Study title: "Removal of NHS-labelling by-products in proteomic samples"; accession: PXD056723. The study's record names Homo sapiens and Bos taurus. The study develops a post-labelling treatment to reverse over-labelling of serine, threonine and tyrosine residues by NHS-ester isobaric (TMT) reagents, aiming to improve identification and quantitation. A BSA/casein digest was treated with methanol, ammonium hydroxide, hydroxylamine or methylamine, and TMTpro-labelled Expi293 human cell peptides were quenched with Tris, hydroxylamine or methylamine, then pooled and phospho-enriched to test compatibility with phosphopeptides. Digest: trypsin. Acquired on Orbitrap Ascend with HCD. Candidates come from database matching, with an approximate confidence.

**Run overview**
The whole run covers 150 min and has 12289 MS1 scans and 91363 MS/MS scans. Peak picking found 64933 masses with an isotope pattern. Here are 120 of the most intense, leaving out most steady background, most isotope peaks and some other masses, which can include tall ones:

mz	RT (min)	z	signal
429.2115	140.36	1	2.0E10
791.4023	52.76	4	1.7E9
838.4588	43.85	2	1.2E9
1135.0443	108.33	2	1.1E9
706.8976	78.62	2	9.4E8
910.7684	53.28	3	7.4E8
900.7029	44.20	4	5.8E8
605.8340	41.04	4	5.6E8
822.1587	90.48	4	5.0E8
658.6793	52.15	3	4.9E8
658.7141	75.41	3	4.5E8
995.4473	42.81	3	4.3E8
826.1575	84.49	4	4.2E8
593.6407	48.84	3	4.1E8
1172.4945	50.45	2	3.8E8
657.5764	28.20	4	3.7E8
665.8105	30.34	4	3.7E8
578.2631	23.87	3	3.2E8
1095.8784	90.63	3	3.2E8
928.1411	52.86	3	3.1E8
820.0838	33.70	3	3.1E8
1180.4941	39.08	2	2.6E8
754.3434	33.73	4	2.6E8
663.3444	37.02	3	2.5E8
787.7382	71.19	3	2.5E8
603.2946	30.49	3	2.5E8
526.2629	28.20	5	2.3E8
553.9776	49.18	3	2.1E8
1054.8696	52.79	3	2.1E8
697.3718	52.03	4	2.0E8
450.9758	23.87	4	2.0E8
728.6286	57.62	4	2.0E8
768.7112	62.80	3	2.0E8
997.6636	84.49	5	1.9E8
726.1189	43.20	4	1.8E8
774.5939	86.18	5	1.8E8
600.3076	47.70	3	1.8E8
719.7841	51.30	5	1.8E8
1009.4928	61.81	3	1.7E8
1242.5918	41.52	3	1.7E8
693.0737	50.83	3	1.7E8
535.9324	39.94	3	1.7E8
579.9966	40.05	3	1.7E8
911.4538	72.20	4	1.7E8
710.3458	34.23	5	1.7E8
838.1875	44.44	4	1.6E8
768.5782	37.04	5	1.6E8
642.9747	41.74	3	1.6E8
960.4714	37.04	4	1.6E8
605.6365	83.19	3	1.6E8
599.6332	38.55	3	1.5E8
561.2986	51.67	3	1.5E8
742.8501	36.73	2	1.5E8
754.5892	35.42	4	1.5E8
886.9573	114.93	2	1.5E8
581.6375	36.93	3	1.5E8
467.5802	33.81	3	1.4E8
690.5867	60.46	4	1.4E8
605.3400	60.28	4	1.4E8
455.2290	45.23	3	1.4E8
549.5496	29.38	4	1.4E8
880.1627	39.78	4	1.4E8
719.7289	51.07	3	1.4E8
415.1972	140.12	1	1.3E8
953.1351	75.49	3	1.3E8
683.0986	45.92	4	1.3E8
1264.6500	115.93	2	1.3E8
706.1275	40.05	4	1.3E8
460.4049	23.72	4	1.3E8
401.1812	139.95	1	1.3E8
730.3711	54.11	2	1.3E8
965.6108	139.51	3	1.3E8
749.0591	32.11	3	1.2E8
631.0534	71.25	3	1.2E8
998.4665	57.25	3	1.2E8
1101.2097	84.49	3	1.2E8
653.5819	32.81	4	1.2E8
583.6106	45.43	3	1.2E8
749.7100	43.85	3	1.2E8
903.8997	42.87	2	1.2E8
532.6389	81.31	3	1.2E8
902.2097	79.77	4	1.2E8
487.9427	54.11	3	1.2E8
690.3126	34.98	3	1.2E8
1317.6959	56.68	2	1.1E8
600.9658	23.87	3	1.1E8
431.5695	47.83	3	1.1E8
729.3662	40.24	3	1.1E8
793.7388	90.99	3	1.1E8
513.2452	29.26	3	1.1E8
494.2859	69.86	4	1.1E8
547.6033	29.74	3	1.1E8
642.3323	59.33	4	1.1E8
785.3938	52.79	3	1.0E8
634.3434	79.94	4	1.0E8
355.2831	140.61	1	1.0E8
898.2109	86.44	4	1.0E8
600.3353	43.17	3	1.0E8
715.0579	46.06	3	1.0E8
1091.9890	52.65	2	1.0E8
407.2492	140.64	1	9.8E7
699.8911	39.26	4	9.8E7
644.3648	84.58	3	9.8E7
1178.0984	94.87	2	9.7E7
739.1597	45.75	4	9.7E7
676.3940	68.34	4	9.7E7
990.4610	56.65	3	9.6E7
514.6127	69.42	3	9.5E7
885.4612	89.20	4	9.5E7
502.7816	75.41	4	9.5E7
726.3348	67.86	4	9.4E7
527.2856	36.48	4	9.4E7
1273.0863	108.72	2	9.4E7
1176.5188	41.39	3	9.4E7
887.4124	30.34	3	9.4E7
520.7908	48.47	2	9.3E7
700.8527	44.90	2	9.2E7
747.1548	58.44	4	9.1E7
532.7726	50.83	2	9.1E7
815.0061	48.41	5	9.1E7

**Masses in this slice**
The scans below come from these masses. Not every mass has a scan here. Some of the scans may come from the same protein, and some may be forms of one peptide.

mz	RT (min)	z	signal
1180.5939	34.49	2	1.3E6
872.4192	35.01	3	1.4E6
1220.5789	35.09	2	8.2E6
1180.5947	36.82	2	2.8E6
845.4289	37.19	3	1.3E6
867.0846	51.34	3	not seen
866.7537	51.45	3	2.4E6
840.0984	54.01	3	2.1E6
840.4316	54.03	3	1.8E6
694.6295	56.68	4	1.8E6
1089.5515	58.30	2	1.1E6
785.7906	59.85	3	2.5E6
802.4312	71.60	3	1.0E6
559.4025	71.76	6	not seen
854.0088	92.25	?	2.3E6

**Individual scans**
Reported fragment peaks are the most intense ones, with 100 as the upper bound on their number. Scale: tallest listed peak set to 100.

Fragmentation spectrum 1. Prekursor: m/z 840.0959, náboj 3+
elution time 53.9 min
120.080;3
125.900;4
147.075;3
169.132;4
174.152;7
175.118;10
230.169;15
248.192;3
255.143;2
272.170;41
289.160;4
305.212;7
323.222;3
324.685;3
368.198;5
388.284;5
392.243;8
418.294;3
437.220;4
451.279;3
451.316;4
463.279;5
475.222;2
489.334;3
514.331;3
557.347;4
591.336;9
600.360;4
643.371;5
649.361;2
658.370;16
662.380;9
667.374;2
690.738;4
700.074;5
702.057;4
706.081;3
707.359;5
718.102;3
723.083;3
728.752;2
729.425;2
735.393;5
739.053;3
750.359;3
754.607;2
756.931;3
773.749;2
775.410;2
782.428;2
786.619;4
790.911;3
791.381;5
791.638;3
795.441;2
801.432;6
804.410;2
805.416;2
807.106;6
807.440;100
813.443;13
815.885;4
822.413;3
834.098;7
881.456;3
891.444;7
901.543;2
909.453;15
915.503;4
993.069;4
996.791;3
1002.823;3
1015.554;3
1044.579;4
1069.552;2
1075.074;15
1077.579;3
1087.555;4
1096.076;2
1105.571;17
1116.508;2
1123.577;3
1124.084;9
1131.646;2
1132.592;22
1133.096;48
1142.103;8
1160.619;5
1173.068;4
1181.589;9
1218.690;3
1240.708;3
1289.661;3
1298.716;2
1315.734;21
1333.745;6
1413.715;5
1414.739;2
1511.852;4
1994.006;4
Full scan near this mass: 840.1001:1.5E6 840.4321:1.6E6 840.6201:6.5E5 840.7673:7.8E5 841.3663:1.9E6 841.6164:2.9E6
Identified fragments: 175.118 -> y1, 255.143 -> y2-17, 272.170 -> y2, 305.212 -> whole tag, 392.243 -> b1, 451.279 -> y5-98^2, 463.279 -> b2, 591.336 -> b3, 658.370 -> y9-98^2, 707.359 -> y9^2, 735.393 -> b5, 804.410 -> b6-18, 805.416 -> y11^2, 807.440 -> precursor-98^3, 822.413 -> b6, 834.098 -> precursor-18^3, 881.456 -> a7, 891.444 -> b7-18, 901.543 -> y5-98, 909.453 -> b7, 1075.074 -> b16-98^2, 1077.579 -> a9, 1087.555 -> b9-18, 1105.571 -> b9, 1131.646 -> y7-98, 1218.690 -> y8-98, 1289.661 -> b11, 1315.734 -> y9-98, 1413.715 -> y9, 1511.852 -> y11-98
Candidates, best first: {"[TMTpro]-SAQGSSSPVPSMVQK[TMTpro]S[Phospho]PR": "99%"}

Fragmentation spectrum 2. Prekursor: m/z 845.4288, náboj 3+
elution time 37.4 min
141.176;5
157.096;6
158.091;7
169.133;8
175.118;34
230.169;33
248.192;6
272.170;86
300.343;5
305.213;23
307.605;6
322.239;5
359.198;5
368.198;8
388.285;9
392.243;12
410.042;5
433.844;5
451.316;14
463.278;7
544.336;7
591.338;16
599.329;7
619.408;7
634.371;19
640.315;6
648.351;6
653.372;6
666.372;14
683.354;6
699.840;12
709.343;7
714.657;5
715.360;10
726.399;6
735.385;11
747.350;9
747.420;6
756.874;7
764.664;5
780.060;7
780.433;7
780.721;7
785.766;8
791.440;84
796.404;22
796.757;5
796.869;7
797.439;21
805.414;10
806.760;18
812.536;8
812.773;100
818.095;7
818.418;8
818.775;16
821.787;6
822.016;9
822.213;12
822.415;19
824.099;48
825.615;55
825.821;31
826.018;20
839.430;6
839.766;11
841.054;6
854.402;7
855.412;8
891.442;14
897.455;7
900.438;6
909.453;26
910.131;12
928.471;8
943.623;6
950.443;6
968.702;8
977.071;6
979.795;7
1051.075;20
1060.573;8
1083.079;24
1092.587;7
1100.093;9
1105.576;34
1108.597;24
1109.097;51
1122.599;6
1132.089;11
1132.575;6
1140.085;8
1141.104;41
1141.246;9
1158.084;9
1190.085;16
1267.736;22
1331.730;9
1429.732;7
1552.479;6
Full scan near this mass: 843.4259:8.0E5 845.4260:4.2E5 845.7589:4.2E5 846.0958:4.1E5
Compared with scan 1, this peptide measures about 16.00 Da heavier. Shared peaks include that scan's b2, b3, b5, b6, b7, b9, y1 and y2. Moved by the same mass, divided by the ion's charge: that scan's y9 to 1429.732, y9^2 to 715.360.
Identified fragments: 158.091 -> y1-17, 175.118 -> y1, 272.170 -> y2, 305.213 -> whole tag, 392.243 -> b1, 463.278 -> b2, 591.338 -> b3, 648.351 -> b4, 666.372 -> y9-98^2, 715.360 -> y9^2, 735.385 -> b5, 805.414 -> b6-17, 812.773 -> precursor-98^3, 822.415 -> b6, 824.099 -> precursor-64^3, 839.430 -> precursor-18^3, 839.766 -> precursor-17^3, 891.442 -> b7-18, 900.438 -> y13^2, 909.453 -> b7, 1083.079 -> b16-98^2, 1105.576 -> b9, 1132.089 -> b16^2, 1331.730 -> y9-98, 1429.732 -> y9
Candidates, best first: {"[TMTpro]-SAQGSSSPVPSM[Oxidation]VQK[TMTpro]S[Phospho]PR": "80%", "[TMTpro]-SAQGSSSPVPS[Phospho]M[Oxidation]VQK[TMTpro]SPR": "20%"}
The doubt is over which residue is modified.

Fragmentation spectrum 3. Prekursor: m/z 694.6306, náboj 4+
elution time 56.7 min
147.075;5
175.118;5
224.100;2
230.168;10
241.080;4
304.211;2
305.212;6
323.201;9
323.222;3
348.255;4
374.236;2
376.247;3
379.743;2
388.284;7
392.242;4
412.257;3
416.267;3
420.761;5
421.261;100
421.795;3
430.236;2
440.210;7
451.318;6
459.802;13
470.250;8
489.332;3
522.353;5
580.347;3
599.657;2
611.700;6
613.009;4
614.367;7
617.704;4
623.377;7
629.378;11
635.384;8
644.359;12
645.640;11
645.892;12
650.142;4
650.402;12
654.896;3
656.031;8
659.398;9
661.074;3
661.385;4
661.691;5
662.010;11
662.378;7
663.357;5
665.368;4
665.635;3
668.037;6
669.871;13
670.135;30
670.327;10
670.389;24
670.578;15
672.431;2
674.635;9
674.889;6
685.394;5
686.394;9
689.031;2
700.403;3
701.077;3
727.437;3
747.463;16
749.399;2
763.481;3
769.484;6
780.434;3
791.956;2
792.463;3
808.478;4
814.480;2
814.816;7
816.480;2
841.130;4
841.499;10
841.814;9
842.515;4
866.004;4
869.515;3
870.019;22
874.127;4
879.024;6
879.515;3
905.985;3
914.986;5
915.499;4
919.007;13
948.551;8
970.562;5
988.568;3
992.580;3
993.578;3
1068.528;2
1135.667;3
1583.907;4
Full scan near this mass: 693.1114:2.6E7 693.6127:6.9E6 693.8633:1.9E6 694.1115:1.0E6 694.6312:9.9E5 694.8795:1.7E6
Identified fragments: 305.212 -> whole tag, 323.201 -> b3^2, 374.236 -> y4^2, 379.743 -> b4^2, 392.242 -> b1, 421.261 -> b5-98^2, 451.318 -> y1, 470.250 -> b5^2, 522.353 -> y2, 613.009 -> y12^3, 670.135 -> precursor-98^4, 670.389 -> precursor-98^4+i, 672.431 -> int PAAK[TMTpro], 747.463 -> y4, 769.484 -> int PPAAK[TMTpro], 816.480 -> y5-98, 870.019 -> y12-98^2, 919.007 -> y12^2, 970.562 -> y7-98, 1068.528 -> y7
Candidates, best first: {"[TMTpro]-SPRIT[Phospho]PPAAK[TMTpro]PGS[Phospho]PQAK[TMTpro]": "99%"}

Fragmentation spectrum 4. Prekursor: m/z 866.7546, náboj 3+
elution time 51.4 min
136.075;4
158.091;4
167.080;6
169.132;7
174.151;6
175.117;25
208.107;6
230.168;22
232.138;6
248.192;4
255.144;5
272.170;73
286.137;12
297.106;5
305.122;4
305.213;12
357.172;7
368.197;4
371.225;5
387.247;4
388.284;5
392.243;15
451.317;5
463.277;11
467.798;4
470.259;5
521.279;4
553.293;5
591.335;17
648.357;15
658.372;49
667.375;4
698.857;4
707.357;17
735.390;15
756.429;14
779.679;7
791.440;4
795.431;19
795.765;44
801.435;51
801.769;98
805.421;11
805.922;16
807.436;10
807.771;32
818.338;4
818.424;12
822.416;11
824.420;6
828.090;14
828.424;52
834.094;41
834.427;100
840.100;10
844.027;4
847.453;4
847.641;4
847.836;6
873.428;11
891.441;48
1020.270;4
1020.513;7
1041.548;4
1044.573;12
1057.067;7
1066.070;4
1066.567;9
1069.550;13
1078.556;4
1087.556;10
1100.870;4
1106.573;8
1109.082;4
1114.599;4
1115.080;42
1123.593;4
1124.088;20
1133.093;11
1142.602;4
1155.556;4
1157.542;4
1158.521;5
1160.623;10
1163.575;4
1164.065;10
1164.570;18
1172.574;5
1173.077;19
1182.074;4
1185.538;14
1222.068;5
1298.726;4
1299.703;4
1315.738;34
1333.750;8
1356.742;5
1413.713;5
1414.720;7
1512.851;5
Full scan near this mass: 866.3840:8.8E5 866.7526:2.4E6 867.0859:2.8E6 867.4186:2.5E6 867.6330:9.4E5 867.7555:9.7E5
Compared with scan 1, the neutral mass is about 79.98 Da heavier. Shared peaks include scan 1's b3, b5, b6, y1, y2, y9, y9^2 and y11^2. Shifted by that mass: that scan's b9 to 1185.538.
Identified fragments: 158.091 -> y1-17, 175.117 -> y1, 255.144 -> y2-17, 272.170 -> y2, 305.213 -> whole tag, 387.247 -> y4-98^2, 392.243 -> b1, 463.277 -> b2, 591.335 -> b3, 648.357 -> b4, 658.372 -> y9-98^2, 707.357 -> y9^2, 735.390 -> b5, 756.429 -> y11-98^2, 805.421 -> y11^2, 805.922 -> y11^2+i, 822.416 -> b6, 834.094 -> precursor-98^3, 834.427 -> precursor-98^3+i, 891.441 -> b7-98, 1087.556 -> b9-98, 1157.542 -> a9, 1163.575 -> b17-98^2, 1185.538 -> b9, 1315.738 -> y9-98, 1413.713 -> y9, 1414.720 -> y9+i
Candidates, best first: {"[TMTpro]-SAQGSSS[Phospho]PVPSMVQK[TMTpro]S[Phospho]PR": "95%"}

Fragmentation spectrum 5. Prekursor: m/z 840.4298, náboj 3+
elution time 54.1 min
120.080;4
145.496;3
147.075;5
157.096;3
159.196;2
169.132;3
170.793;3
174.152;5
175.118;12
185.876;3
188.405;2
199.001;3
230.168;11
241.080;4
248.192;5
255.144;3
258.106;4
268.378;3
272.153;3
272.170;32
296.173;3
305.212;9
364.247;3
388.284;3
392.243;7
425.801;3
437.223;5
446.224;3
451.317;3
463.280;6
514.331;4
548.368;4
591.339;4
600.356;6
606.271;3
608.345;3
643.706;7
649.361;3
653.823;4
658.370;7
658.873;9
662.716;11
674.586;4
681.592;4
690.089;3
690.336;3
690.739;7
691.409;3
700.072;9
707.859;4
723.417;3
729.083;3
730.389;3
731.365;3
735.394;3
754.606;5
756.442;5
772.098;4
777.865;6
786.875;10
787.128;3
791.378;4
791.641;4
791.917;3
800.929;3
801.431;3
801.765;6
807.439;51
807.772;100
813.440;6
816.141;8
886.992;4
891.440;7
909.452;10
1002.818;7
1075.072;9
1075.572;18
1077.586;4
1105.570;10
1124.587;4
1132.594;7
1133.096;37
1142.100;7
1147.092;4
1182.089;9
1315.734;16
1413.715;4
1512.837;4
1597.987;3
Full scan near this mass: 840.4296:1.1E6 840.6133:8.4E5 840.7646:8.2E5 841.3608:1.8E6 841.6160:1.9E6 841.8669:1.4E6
Identified fragments: 175.118 -> y1, 255.144 -> y2-17, 272.170 -> y2, 305.212 -> whole tag, 364.247 -> a1, 392.243 -> b1, 463.280 -> b2, 591.339 -> b3, 658.370 -> y9-98^2, 658.873 -> y9-98^2+i, 735.394 -> b5, 807.439 -> precursor-98^3, 807.772 -> precursor-98^3+i, 891.440 -> b7-18, 909.452 -> b7, 1075.072 -> b16-98^2, 1075.572 -> b16-98^2+i, 1105.570 -> b9, 1315.734 -> y9-98, 1413.715 -> y9
Candidates, best first: {"[TMTpro]-SAQGSSSPVPSMVQK[TMTpro]S[Phospho]PR with an M+1 precursor": "90%"}

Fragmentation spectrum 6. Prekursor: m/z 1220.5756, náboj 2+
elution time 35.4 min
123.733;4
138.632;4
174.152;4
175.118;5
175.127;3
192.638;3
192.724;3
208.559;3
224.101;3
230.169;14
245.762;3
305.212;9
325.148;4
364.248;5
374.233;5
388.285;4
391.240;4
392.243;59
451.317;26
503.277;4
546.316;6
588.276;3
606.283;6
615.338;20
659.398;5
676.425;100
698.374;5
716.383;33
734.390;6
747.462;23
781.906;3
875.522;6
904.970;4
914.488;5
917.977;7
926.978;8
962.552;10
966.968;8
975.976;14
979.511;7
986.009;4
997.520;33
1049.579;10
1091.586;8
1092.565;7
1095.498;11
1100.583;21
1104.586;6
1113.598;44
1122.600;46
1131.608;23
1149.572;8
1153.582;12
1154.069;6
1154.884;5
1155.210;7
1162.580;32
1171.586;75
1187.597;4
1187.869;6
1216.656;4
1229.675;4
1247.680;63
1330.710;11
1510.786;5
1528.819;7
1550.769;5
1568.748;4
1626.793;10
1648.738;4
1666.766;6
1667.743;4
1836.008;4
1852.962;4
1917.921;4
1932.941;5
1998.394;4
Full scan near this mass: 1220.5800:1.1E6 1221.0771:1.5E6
Identified fragments: 305.212 -> whole tag, 364.248 -> a1, 392.243 -> b1, 451.317 -> y1, 546.316 -> b3, 615.338 -> b4-98, 659.398 -> y3-17, 676.425 -> y3, 716.383 -> b5-98, 747.462 -> y4, 875.522 -> y5, 914.488 -> b7-98, 962.552 -> y6, 975.976 -> y16-98^2, 1049.579 -> y7, 1095.498 -> b8-98, 1171.586 -> precursor-98^2, 1229.675 -> y9-18, 1247.680 -> y9, 1330.710 -> y10-98, 1528.819 -> y12-98, 1626.793 -> y12
Candidates, best first: {"[TMTpro]-SPGS[Phospho]TPTT[Phospho]PTSSQAPQK[TMTpro]": "50%", "[TMTpro]-SPGST[Phospho]PTT[Phospho]PTSSQAPQK[TMTpro]": "45%"}
The doubt is over which residue is modified.

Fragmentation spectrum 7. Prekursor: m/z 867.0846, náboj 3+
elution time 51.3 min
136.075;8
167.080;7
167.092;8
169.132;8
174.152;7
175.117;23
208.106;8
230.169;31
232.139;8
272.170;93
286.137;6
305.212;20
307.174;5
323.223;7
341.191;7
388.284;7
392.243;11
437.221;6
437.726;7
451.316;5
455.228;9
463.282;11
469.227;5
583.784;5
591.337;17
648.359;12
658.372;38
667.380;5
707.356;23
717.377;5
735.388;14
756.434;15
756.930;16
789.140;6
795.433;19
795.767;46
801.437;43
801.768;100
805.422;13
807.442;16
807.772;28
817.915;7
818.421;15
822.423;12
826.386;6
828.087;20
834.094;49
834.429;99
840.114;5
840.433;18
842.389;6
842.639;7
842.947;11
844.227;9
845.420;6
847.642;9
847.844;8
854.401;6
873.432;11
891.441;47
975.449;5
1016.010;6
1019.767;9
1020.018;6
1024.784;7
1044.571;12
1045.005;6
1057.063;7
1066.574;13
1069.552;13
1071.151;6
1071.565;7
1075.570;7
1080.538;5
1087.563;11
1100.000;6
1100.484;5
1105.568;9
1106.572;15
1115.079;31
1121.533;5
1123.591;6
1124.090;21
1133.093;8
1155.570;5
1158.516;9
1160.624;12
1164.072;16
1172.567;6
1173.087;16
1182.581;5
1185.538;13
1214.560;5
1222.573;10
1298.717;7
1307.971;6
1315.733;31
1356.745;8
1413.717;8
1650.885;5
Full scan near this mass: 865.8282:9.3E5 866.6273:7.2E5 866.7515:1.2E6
Identified fragments: 175.117 -> y1, 272.170 -> y2, 305.212 -> whole tag, 341.191 -> y3-98, 392.243 -> b1, 463.282 -> b2, 591.337 -> b3, 648.359 -> b4, 658.372 -> y9-98^2, 707.356 -> y9^2, 717.377 -> b5-18, 735.388 -> b5, 756.434 -> y11-98^2, 756.930 -> y11-98^2+i, 805.422 -> y11^2, 822.423 -> b6, 834.094 -> precursor-98^3, 834.429 -> precursor-98^3+i, 891.441 -> b7-98, 1080.538 -> b15^2, 1087.563 -> b9-98, 1185.538 -> b9, 1315.733 -> y9-98, 1413.717 -> y9
Candidates, best first: {"[TMTpro]-SAQGSSS[Phospho]PVPSMVQK[TMTpro]S[Phospho]PR with an M+1 precursor": "95%"}

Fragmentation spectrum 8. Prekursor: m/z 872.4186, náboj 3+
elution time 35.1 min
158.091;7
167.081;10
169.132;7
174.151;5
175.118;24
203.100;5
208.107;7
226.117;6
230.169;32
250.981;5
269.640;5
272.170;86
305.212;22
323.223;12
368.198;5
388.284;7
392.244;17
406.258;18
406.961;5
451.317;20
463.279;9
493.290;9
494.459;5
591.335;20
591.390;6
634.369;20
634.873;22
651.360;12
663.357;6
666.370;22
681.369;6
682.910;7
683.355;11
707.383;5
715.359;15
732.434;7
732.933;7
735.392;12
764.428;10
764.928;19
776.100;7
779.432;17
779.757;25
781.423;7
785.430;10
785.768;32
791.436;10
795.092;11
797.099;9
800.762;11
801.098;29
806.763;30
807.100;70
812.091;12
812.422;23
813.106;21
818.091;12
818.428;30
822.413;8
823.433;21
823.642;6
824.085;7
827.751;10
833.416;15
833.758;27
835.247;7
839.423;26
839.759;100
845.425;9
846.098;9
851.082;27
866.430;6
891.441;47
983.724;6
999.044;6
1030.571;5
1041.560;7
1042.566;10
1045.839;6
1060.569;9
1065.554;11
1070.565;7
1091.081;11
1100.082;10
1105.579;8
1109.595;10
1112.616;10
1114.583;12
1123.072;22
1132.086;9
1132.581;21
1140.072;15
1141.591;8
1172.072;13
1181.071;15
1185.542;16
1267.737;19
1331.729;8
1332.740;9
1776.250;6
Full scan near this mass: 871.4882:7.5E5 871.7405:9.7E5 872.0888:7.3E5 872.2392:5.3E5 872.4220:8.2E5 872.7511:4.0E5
Identified fragments: 158.091 -> y1-17, 175.118 -> y1, 272.170 -> y2, 305.212 -> whole tag, 392.244 -> b1, 463.279 -> b2, 591.335 -> b3, 666.370 -> y9-98^2, 683.355 -> y9-64^2, 715.359 -> y9^2, 735.392 -> b5, 764.428 -> y11-98^2, 764.928 -> y11-98^2+i, 822.413 -> b6, 839.423 -> precursor-98^3, 839.759 -> precursor-98^3+i, 891.441 -> b7-98, 1123.072 -> b16-98^2, 1185.542 -> b9, 1331.729 -> y9-98, 1332.740 -> y9-98+i
Candidates, best first: {"[TMTpro]-SAQGSSS[Phospho]PVPSM[Oxidation]VQK[TMTpro]S[Phospho]PR with an M+1 precursor": "80%", "[TMTpro]-SAQGSSS[Phospho]PVPS[Phospho]M[Oxidation]VQK[TMTpro]SPR with an M+1 precursor": "10%"}
The doubt is over which residue is modified.

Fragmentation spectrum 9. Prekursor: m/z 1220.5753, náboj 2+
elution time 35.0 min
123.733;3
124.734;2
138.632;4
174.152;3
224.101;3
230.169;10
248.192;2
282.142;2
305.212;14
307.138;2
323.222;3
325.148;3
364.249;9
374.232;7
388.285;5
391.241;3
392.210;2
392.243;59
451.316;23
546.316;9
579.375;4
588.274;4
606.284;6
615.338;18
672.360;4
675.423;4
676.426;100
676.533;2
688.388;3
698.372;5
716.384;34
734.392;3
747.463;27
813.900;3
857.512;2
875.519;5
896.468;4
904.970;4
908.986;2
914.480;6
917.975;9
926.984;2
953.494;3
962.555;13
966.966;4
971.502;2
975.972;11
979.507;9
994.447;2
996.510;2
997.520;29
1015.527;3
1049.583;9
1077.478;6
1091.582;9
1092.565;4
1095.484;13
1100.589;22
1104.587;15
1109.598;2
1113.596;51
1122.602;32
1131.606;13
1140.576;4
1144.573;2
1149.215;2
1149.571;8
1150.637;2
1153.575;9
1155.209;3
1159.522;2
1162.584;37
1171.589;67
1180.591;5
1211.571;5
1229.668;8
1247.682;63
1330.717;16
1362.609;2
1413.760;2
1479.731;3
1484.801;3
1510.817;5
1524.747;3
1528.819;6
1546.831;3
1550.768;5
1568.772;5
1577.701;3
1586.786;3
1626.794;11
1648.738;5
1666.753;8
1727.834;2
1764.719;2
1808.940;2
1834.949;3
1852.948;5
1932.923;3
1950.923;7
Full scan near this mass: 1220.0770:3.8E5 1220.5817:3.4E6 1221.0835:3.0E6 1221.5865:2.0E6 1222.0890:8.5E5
Identified fragments: 305.212 -> whole tag, 364.249 -> a1, 392.243 -> b1, 451.316 -> y1, 546.316 -> b3, 579.375 -> y2, 615.338 -> b4-98, 676.426 -> y3, 716.384 -> b5-98, 747.463 -> y4, 813.900 -> y12^2, 875.519 -> y5, 914.480 -> b7-98, 962.555 -> y6, 975.972 -> y16-98^2, 994.447 -> b7-18, 1049.583 -> y7, 1150.637 -> y8, 1171.589 -> precursor-98^2, 1211.571 -> precursor-18^2, 1229.668 -> y9-18, 1247.682 -> y9, 1330.717 -> y10-98, 1528.819 -> y12-98, 1626.794 -> y12, 1666.753 -> b14-98, 1727.834 -> y13, 1764.719 -> b14, 1950.923 -> y16-98
Candidates, best first: {"[TMTpro]-SPGS[Phospho]TPTT[Phospho]PTSSQAPQK[TMTpro]": "70%", "[TMTpro]-SPGST[Phospho]PTT[Phospho]PTSSQAPQK[TMTpro]": "30%"}
The doubt is over which residue is modified.

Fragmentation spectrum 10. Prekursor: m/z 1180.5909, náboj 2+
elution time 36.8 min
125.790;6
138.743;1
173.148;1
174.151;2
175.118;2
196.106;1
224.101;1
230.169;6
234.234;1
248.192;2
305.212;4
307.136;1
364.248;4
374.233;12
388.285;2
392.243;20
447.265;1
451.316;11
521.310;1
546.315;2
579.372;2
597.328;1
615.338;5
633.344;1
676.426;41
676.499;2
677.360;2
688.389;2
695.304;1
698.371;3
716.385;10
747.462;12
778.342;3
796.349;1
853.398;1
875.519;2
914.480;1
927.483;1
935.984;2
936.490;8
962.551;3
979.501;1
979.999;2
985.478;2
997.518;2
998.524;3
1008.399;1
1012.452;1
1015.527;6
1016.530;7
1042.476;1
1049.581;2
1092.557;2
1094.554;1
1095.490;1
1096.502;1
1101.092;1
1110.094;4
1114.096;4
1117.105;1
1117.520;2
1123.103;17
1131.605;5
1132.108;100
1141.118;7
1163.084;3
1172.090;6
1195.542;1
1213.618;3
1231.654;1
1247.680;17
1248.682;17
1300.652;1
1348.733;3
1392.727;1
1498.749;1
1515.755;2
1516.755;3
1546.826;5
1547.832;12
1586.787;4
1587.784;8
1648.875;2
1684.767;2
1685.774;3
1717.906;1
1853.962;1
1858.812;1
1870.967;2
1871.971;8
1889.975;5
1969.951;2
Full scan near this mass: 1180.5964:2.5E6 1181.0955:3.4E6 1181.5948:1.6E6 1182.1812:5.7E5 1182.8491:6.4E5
Identified fragments: 305.212 -> whole tag, 364.248 -> a1, 392.243 -> b1, 451.316 -> y1, 546.315 -> b3, 579.372 -> y2, 615.338 -> b4-18, 633.344 -> b4, 676.426 -> y3, 716.385 -> b5-98, 747.462 -> y4, 796.349 -> b5-18, 875.519 -> y5, 914.480 -> b7-98, 935.984 -> y16-98^2, 962.551 -> y6, 1012.452 -> b7, 1015.527 -> b8-98, 1016.530 -> b8-98+i, 1049.581 -> y7, 1095.490 -> b8-18, 1096.502 -> b8-18+i, 1131.605 -> precursor-98^2, 1213.618 -> b10-98, 1247.680 -> y9, 1248.682 -> y9+i, 1300.652 -> b11-98, 1348.733 -> y10, 1515.755 -> b13-98, 1516.755 -> b13-98+i, 1546.826 -> y12, 1586.787 -> b14-98, 1684.767 -> b14, 1685.774 -> b14+i, 1870.967 -> y16-98
Candidates, best first: {"[TMTpro]-SPGST[Phospho]PTTPTSSQAPQK[TMTpro]": "85%", "[TMTpro]-SPGS[Phospho]TPTTPTSSQAPQK[TMTpro]": "15%"}
The doubt is over which residue is modified.

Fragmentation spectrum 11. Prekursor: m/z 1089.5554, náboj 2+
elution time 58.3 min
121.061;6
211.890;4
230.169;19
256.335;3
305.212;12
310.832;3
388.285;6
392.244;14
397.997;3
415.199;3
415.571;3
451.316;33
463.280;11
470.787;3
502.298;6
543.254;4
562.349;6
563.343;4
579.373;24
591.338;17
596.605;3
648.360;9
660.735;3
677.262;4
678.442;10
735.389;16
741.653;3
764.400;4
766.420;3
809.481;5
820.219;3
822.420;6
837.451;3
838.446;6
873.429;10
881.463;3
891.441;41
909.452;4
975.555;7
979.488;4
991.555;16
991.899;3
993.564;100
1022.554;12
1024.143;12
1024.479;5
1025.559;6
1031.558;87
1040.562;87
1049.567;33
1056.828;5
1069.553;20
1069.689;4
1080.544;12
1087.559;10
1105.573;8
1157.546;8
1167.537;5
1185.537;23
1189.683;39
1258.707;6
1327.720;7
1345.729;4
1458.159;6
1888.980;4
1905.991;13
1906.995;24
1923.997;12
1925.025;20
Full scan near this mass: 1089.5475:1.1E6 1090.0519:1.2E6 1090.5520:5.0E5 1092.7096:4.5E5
Against scan 1, this peptide measures about 340.17 Da lighter. Recurring here: that scan's b1, b2, b3, b5 and b6.
Identified fragments: 305.212 -> whole tag, 392.244 -> b1, 415.199 -> int VPSM, 451.316 -> y1, 463.280 -> b2, 543.254 -> int PSMVQ, 562.349 -> y2-17, 563.343 -> a3, 579.373 -> y2, 591.338 -> b3, 648.360 -> b4, 678.442 -> y3, 735.389 -> b5, 809.481 -> y4, 822.420 -> b6, 891.441 -> b7-98, 975.555 -> y6-18, 993.564 -> y6, 1040.562 -> precursor-98^2, 1080.544 -> precursor-18^2, 1087.559 -> b9-98, 1157.546 -> a9, 1167.537 -> b9-18, 1185.537 -> b9, 1189.683 -> y8, 1258.707 -> y9-98, 1345.729 -> y10-98
Candidates, best first: {"[TMTpro]-SAQGSSS[Phospho]PVPSMVQK[TMTpro]": "99%"}

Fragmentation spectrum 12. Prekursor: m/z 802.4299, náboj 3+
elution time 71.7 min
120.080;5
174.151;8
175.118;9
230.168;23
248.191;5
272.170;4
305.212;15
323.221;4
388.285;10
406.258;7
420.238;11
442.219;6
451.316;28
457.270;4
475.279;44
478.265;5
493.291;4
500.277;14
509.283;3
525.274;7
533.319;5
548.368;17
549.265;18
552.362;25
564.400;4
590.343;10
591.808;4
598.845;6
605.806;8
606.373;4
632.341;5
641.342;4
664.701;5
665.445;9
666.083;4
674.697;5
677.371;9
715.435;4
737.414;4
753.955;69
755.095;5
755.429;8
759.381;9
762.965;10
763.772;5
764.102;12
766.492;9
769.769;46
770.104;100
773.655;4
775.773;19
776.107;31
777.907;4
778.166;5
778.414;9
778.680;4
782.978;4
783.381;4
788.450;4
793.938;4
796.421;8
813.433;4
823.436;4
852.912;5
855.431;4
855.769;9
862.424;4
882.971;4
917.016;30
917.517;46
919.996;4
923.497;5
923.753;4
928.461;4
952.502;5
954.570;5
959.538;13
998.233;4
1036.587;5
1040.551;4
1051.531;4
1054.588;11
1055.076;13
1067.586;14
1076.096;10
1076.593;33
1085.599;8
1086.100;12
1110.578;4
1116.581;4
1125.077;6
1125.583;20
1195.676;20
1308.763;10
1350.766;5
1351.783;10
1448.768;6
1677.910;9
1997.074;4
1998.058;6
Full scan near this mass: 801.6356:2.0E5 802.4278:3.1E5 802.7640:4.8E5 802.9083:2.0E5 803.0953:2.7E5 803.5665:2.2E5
Identified fragments: 305.212 -> whole tag, 406.258 -> b1, 442.219 -> b5^2, 451.316 -> y1, 475.279 -> b2-98, 500.277 -> b7-98^2, 525.274 -> int PGRVD, 549.265 -> b7^2, 552.362 -> y2, 605.806 -> b8^2, 665.445 -> y3, 677.371 -> b11-98^2, 766.492 -> y4, 769.769 -> precursor-98^3, 770.104 -> precursor-98^3+i, 796.421 -> precursor-18^3, 917.016 -> y15^2, 917.517 -> y15^2+i, 954.570 -> y6, 1195.676 -> y9, 1308.763 -> y10
Candidates, best first: {"[TMTpro]-TS[Phospho]PGRVDLPGSSTTLTK[TMTpro]": "99%"}

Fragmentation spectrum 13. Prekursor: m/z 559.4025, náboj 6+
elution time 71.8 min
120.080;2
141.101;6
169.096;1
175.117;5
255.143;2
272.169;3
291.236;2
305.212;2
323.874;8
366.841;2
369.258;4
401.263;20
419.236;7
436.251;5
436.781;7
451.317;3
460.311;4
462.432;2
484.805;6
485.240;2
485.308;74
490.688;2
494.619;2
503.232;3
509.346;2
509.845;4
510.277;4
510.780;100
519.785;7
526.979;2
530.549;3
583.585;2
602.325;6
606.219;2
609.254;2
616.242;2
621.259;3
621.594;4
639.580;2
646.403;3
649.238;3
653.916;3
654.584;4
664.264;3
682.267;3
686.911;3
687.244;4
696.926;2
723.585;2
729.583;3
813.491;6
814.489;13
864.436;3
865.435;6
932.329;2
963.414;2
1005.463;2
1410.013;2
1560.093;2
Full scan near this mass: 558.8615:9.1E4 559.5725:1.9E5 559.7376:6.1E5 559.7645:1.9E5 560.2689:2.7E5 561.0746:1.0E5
Identified fragments: -
Candidates, best first: unknown

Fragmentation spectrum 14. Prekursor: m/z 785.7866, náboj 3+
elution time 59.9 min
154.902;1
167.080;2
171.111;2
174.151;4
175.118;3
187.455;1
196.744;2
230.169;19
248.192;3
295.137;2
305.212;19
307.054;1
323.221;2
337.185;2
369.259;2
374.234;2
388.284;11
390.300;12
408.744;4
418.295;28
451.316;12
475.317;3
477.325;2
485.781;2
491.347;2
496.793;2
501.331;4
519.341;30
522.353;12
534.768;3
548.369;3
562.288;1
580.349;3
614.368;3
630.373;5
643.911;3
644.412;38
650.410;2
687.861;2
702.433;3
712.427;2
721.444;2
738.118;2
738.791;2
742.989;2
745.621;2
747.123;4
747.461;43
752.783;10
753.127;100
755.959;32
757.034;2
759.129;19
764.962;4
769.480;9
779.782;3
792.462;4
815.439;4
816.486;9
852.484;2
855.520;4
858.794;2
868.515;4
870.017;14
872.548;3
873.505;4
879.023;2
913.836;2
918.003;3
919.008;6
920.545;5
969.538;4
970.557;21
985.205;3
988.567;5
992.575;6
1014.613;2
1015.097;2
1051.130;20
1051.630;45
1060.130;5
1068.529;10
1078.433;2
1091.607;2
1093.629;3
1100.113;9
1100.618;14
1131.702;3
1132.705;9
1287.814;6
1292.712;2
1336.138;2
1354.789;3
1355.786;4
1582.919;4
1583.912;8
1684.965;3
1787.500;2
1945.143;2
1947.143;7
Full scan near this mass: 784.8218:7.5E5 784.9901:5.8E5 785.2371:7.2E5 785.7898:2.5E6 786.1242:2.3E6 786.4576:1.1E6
Against scan 3, this peptide measures about 420.16 Da lighter. The peaks in common include scan 3's y1, y2, y4, y4^2, y7 and y12^2.
Identified fragments: 305.212 -> whole tag, 337.185 -> int PPAA, 374.234 -> y4^2, 390.300 -> a1, 408.744 -> y5-98^2, 418.295 -> b1, 451.316 -> y1, 485.781 -> y7-98^2, 491.347 -> a2, 501.331 -> b2-18, 519.341 -> b2, 522.353 -> y2, 534.768 -> y7^2, 644.412 -> b7^2, 650.410 -> y3, 721.444 -> b9^2, 747.461 -> y4, 753.127 -> precursor-98^3, 755.959 -> b10-98^2, 769.480 -> int PPAAK[TMTpro], 779.782 -> precursor-18^3, 816.486 -> y5-98, 855.520 -> b6, 868.515 -> b12-98^2, 870.017 -> y12-98^2, 873.505 -> y6-98, 919.008 -> y12^2, 920.545 -> y13-98^2, 969.538 -> y13^2, 970.557 -> y7-98, 1068.529 -> y7, 1287.814 -> b7
Candidates, best first: {"[TMTpro]-ITPPAAK[TMTpro]PGS[Phospho]PQAK[TMTpro]": "99%"}

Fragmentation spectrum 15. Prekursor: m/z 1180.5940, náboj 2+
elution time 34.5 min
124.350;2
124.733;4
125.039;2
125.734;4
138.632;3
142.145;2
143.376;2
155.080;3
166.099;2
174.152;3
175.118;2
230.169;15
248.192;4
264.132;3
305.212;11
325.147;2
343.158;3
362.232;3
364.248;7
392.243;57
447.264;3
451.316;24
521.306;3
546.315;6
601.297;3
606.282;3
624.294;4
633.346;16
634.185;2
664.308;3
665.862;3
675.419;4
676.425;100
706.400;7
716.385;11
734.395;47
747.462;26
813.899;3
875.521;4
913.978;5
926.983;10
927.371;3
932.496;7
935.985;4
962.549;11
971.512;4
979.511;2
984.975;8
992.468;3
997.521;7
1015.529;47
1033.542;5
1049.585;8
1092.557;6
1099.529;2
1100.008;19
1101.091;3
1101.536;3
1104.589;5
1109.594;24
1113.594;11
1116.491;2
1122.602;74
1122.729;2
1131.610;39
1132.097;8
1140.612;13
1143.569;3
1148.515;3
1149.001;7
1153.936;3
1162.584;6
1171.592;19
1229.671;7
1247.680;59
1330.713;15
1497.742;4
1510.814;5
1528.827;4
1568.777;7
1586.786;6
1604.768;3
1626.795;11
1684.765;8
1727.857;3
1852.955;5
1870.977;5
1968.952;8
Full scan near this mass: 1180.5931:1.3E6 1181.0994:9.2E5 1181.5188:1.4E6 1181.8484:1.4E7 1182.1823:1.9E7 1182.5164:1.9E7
Same precursor as scan 10, but 2 min earlier. A modification may sit on another residue here, which would move the fragments between the two sites. The peaks in common include that scan's b14, y1, y3, y4, y5, y6, y7 and y9.
Identified fragments: 155.080 -> int PG, 305.212 -> whole tag, 343.158 -> int PGST, 364.248 -> a1, 392.243 -> b1, 451.316 -> y1, 546.315 -> b3, 633.346 -> b4, 665.862 -> y10-98^2, 676.425 -> y3, 706.400 -> a5, 716.385 -> b5-18, 734.395 -> b5, 747.462 -> y4, 813.899 -> y12^2, 875.521 -> y5, 932.496 -> b7, 935.985 -> y16-98^2, 962.549 -> y6, 984.975 -> y16^2, 1015.529 -> b8-98, 1049.585 -> y7, 1131.610 -> precursor-98^2, 1171.592 -> precursor-18^2, 1229.671 -> y9-18, 1247.680 -> y9, 1330.713 -> y10-98, 1528.827 -> y12-98, 1586.786 -> b14-98, 1626.795 -> y12, 1684.765 -> b14, 1870.977 -> y16-98, 1968.952 -> y16
Candidates, best first: {"[TMTpro]-SPGSTPTT[Phospho]PTSSQAPQK[TMTpro]": "95%"}

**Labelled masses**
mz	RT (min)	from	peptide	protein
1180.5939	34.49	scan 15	[TMTpro]-SPGSTPTT[Phospho]PTSSQAPQK[TMTpro]	NUP214
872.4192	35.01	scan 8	[TMTpro]-SAQGSSS[Phospho]PVPSM[Oxidation]VQK[TMTpro]S[Phospho]PR with an M+1 precursor (site uncertain)	NUP214
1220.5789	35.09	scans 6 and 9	[TMTpro]-SPGS[Phospho]TPTT[Phospho]PTSSQAPQK[TMTpro] (site uncertain)	NUP214
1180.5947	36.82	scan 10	[TMTpro]-SPGST[Phospho]PTTPTSSQAPQK[TMTpro] (site uncertain)	NUP214
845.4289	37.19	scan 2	[TMTpro]-SAQGSSSPVPSM[Oxidation]VQK[TMTpro]S[Phospho]PR (site uncertain)	NUP214
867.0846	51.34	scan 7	[TMTpro]-SAQGSSS[Phospho]PVPSMVQK[TMTpro]S[Phospho]PR with an M+1 precursor	NUP214
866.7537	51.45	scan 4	[TMTpro]-SAQGSSS[Phospho]PVPSMVQK[TMTpro]S[Phospho]PR	NUP214
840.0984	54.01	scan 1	[TMTpro]-SAQGSSSPVPSMVQK[TMTpro]S[Phospho]PR	NUP214
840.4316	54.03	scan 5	[TMTpro]-SAQGSSSPVPSMVQK[TMTpro]S[Phospho]PR with an M+1 precursor	NUP214
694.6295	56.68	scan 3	[TMTpro]-SPRIT[Phospho]PPAAK[TMTpro]PGS[Phospho]PQAK[TMTpro]	NUP214
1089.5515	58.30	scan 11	[TMTpro]-SAQGSSS[Phospho]PVPSMVQK[TMTpro]	NUP214
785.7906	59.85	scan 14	[TMTpro]-ITPPAAK[TMTpro]PGS[Phospho]PQAK[TMTpro]	NUP214
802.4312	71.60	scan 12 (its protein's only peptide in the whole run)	[TMTpro]-TS[Phospho]PGRVDLPGSSTTLTK[TMTpro]	SORBS2 (rests on one peptide)
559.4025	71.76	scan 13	unassigned	-
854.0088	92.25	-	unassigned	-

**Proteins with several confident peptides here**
- Scans 1, 2, 3, 4, 5, 6, 7, 8, 9, 10, 11, 14 and 15: 5 peptides of Nuclear pore complex protein Nup214 (NUP214, P35658). These scans cover residues 430-446 and 651-682 of its 2090 residues.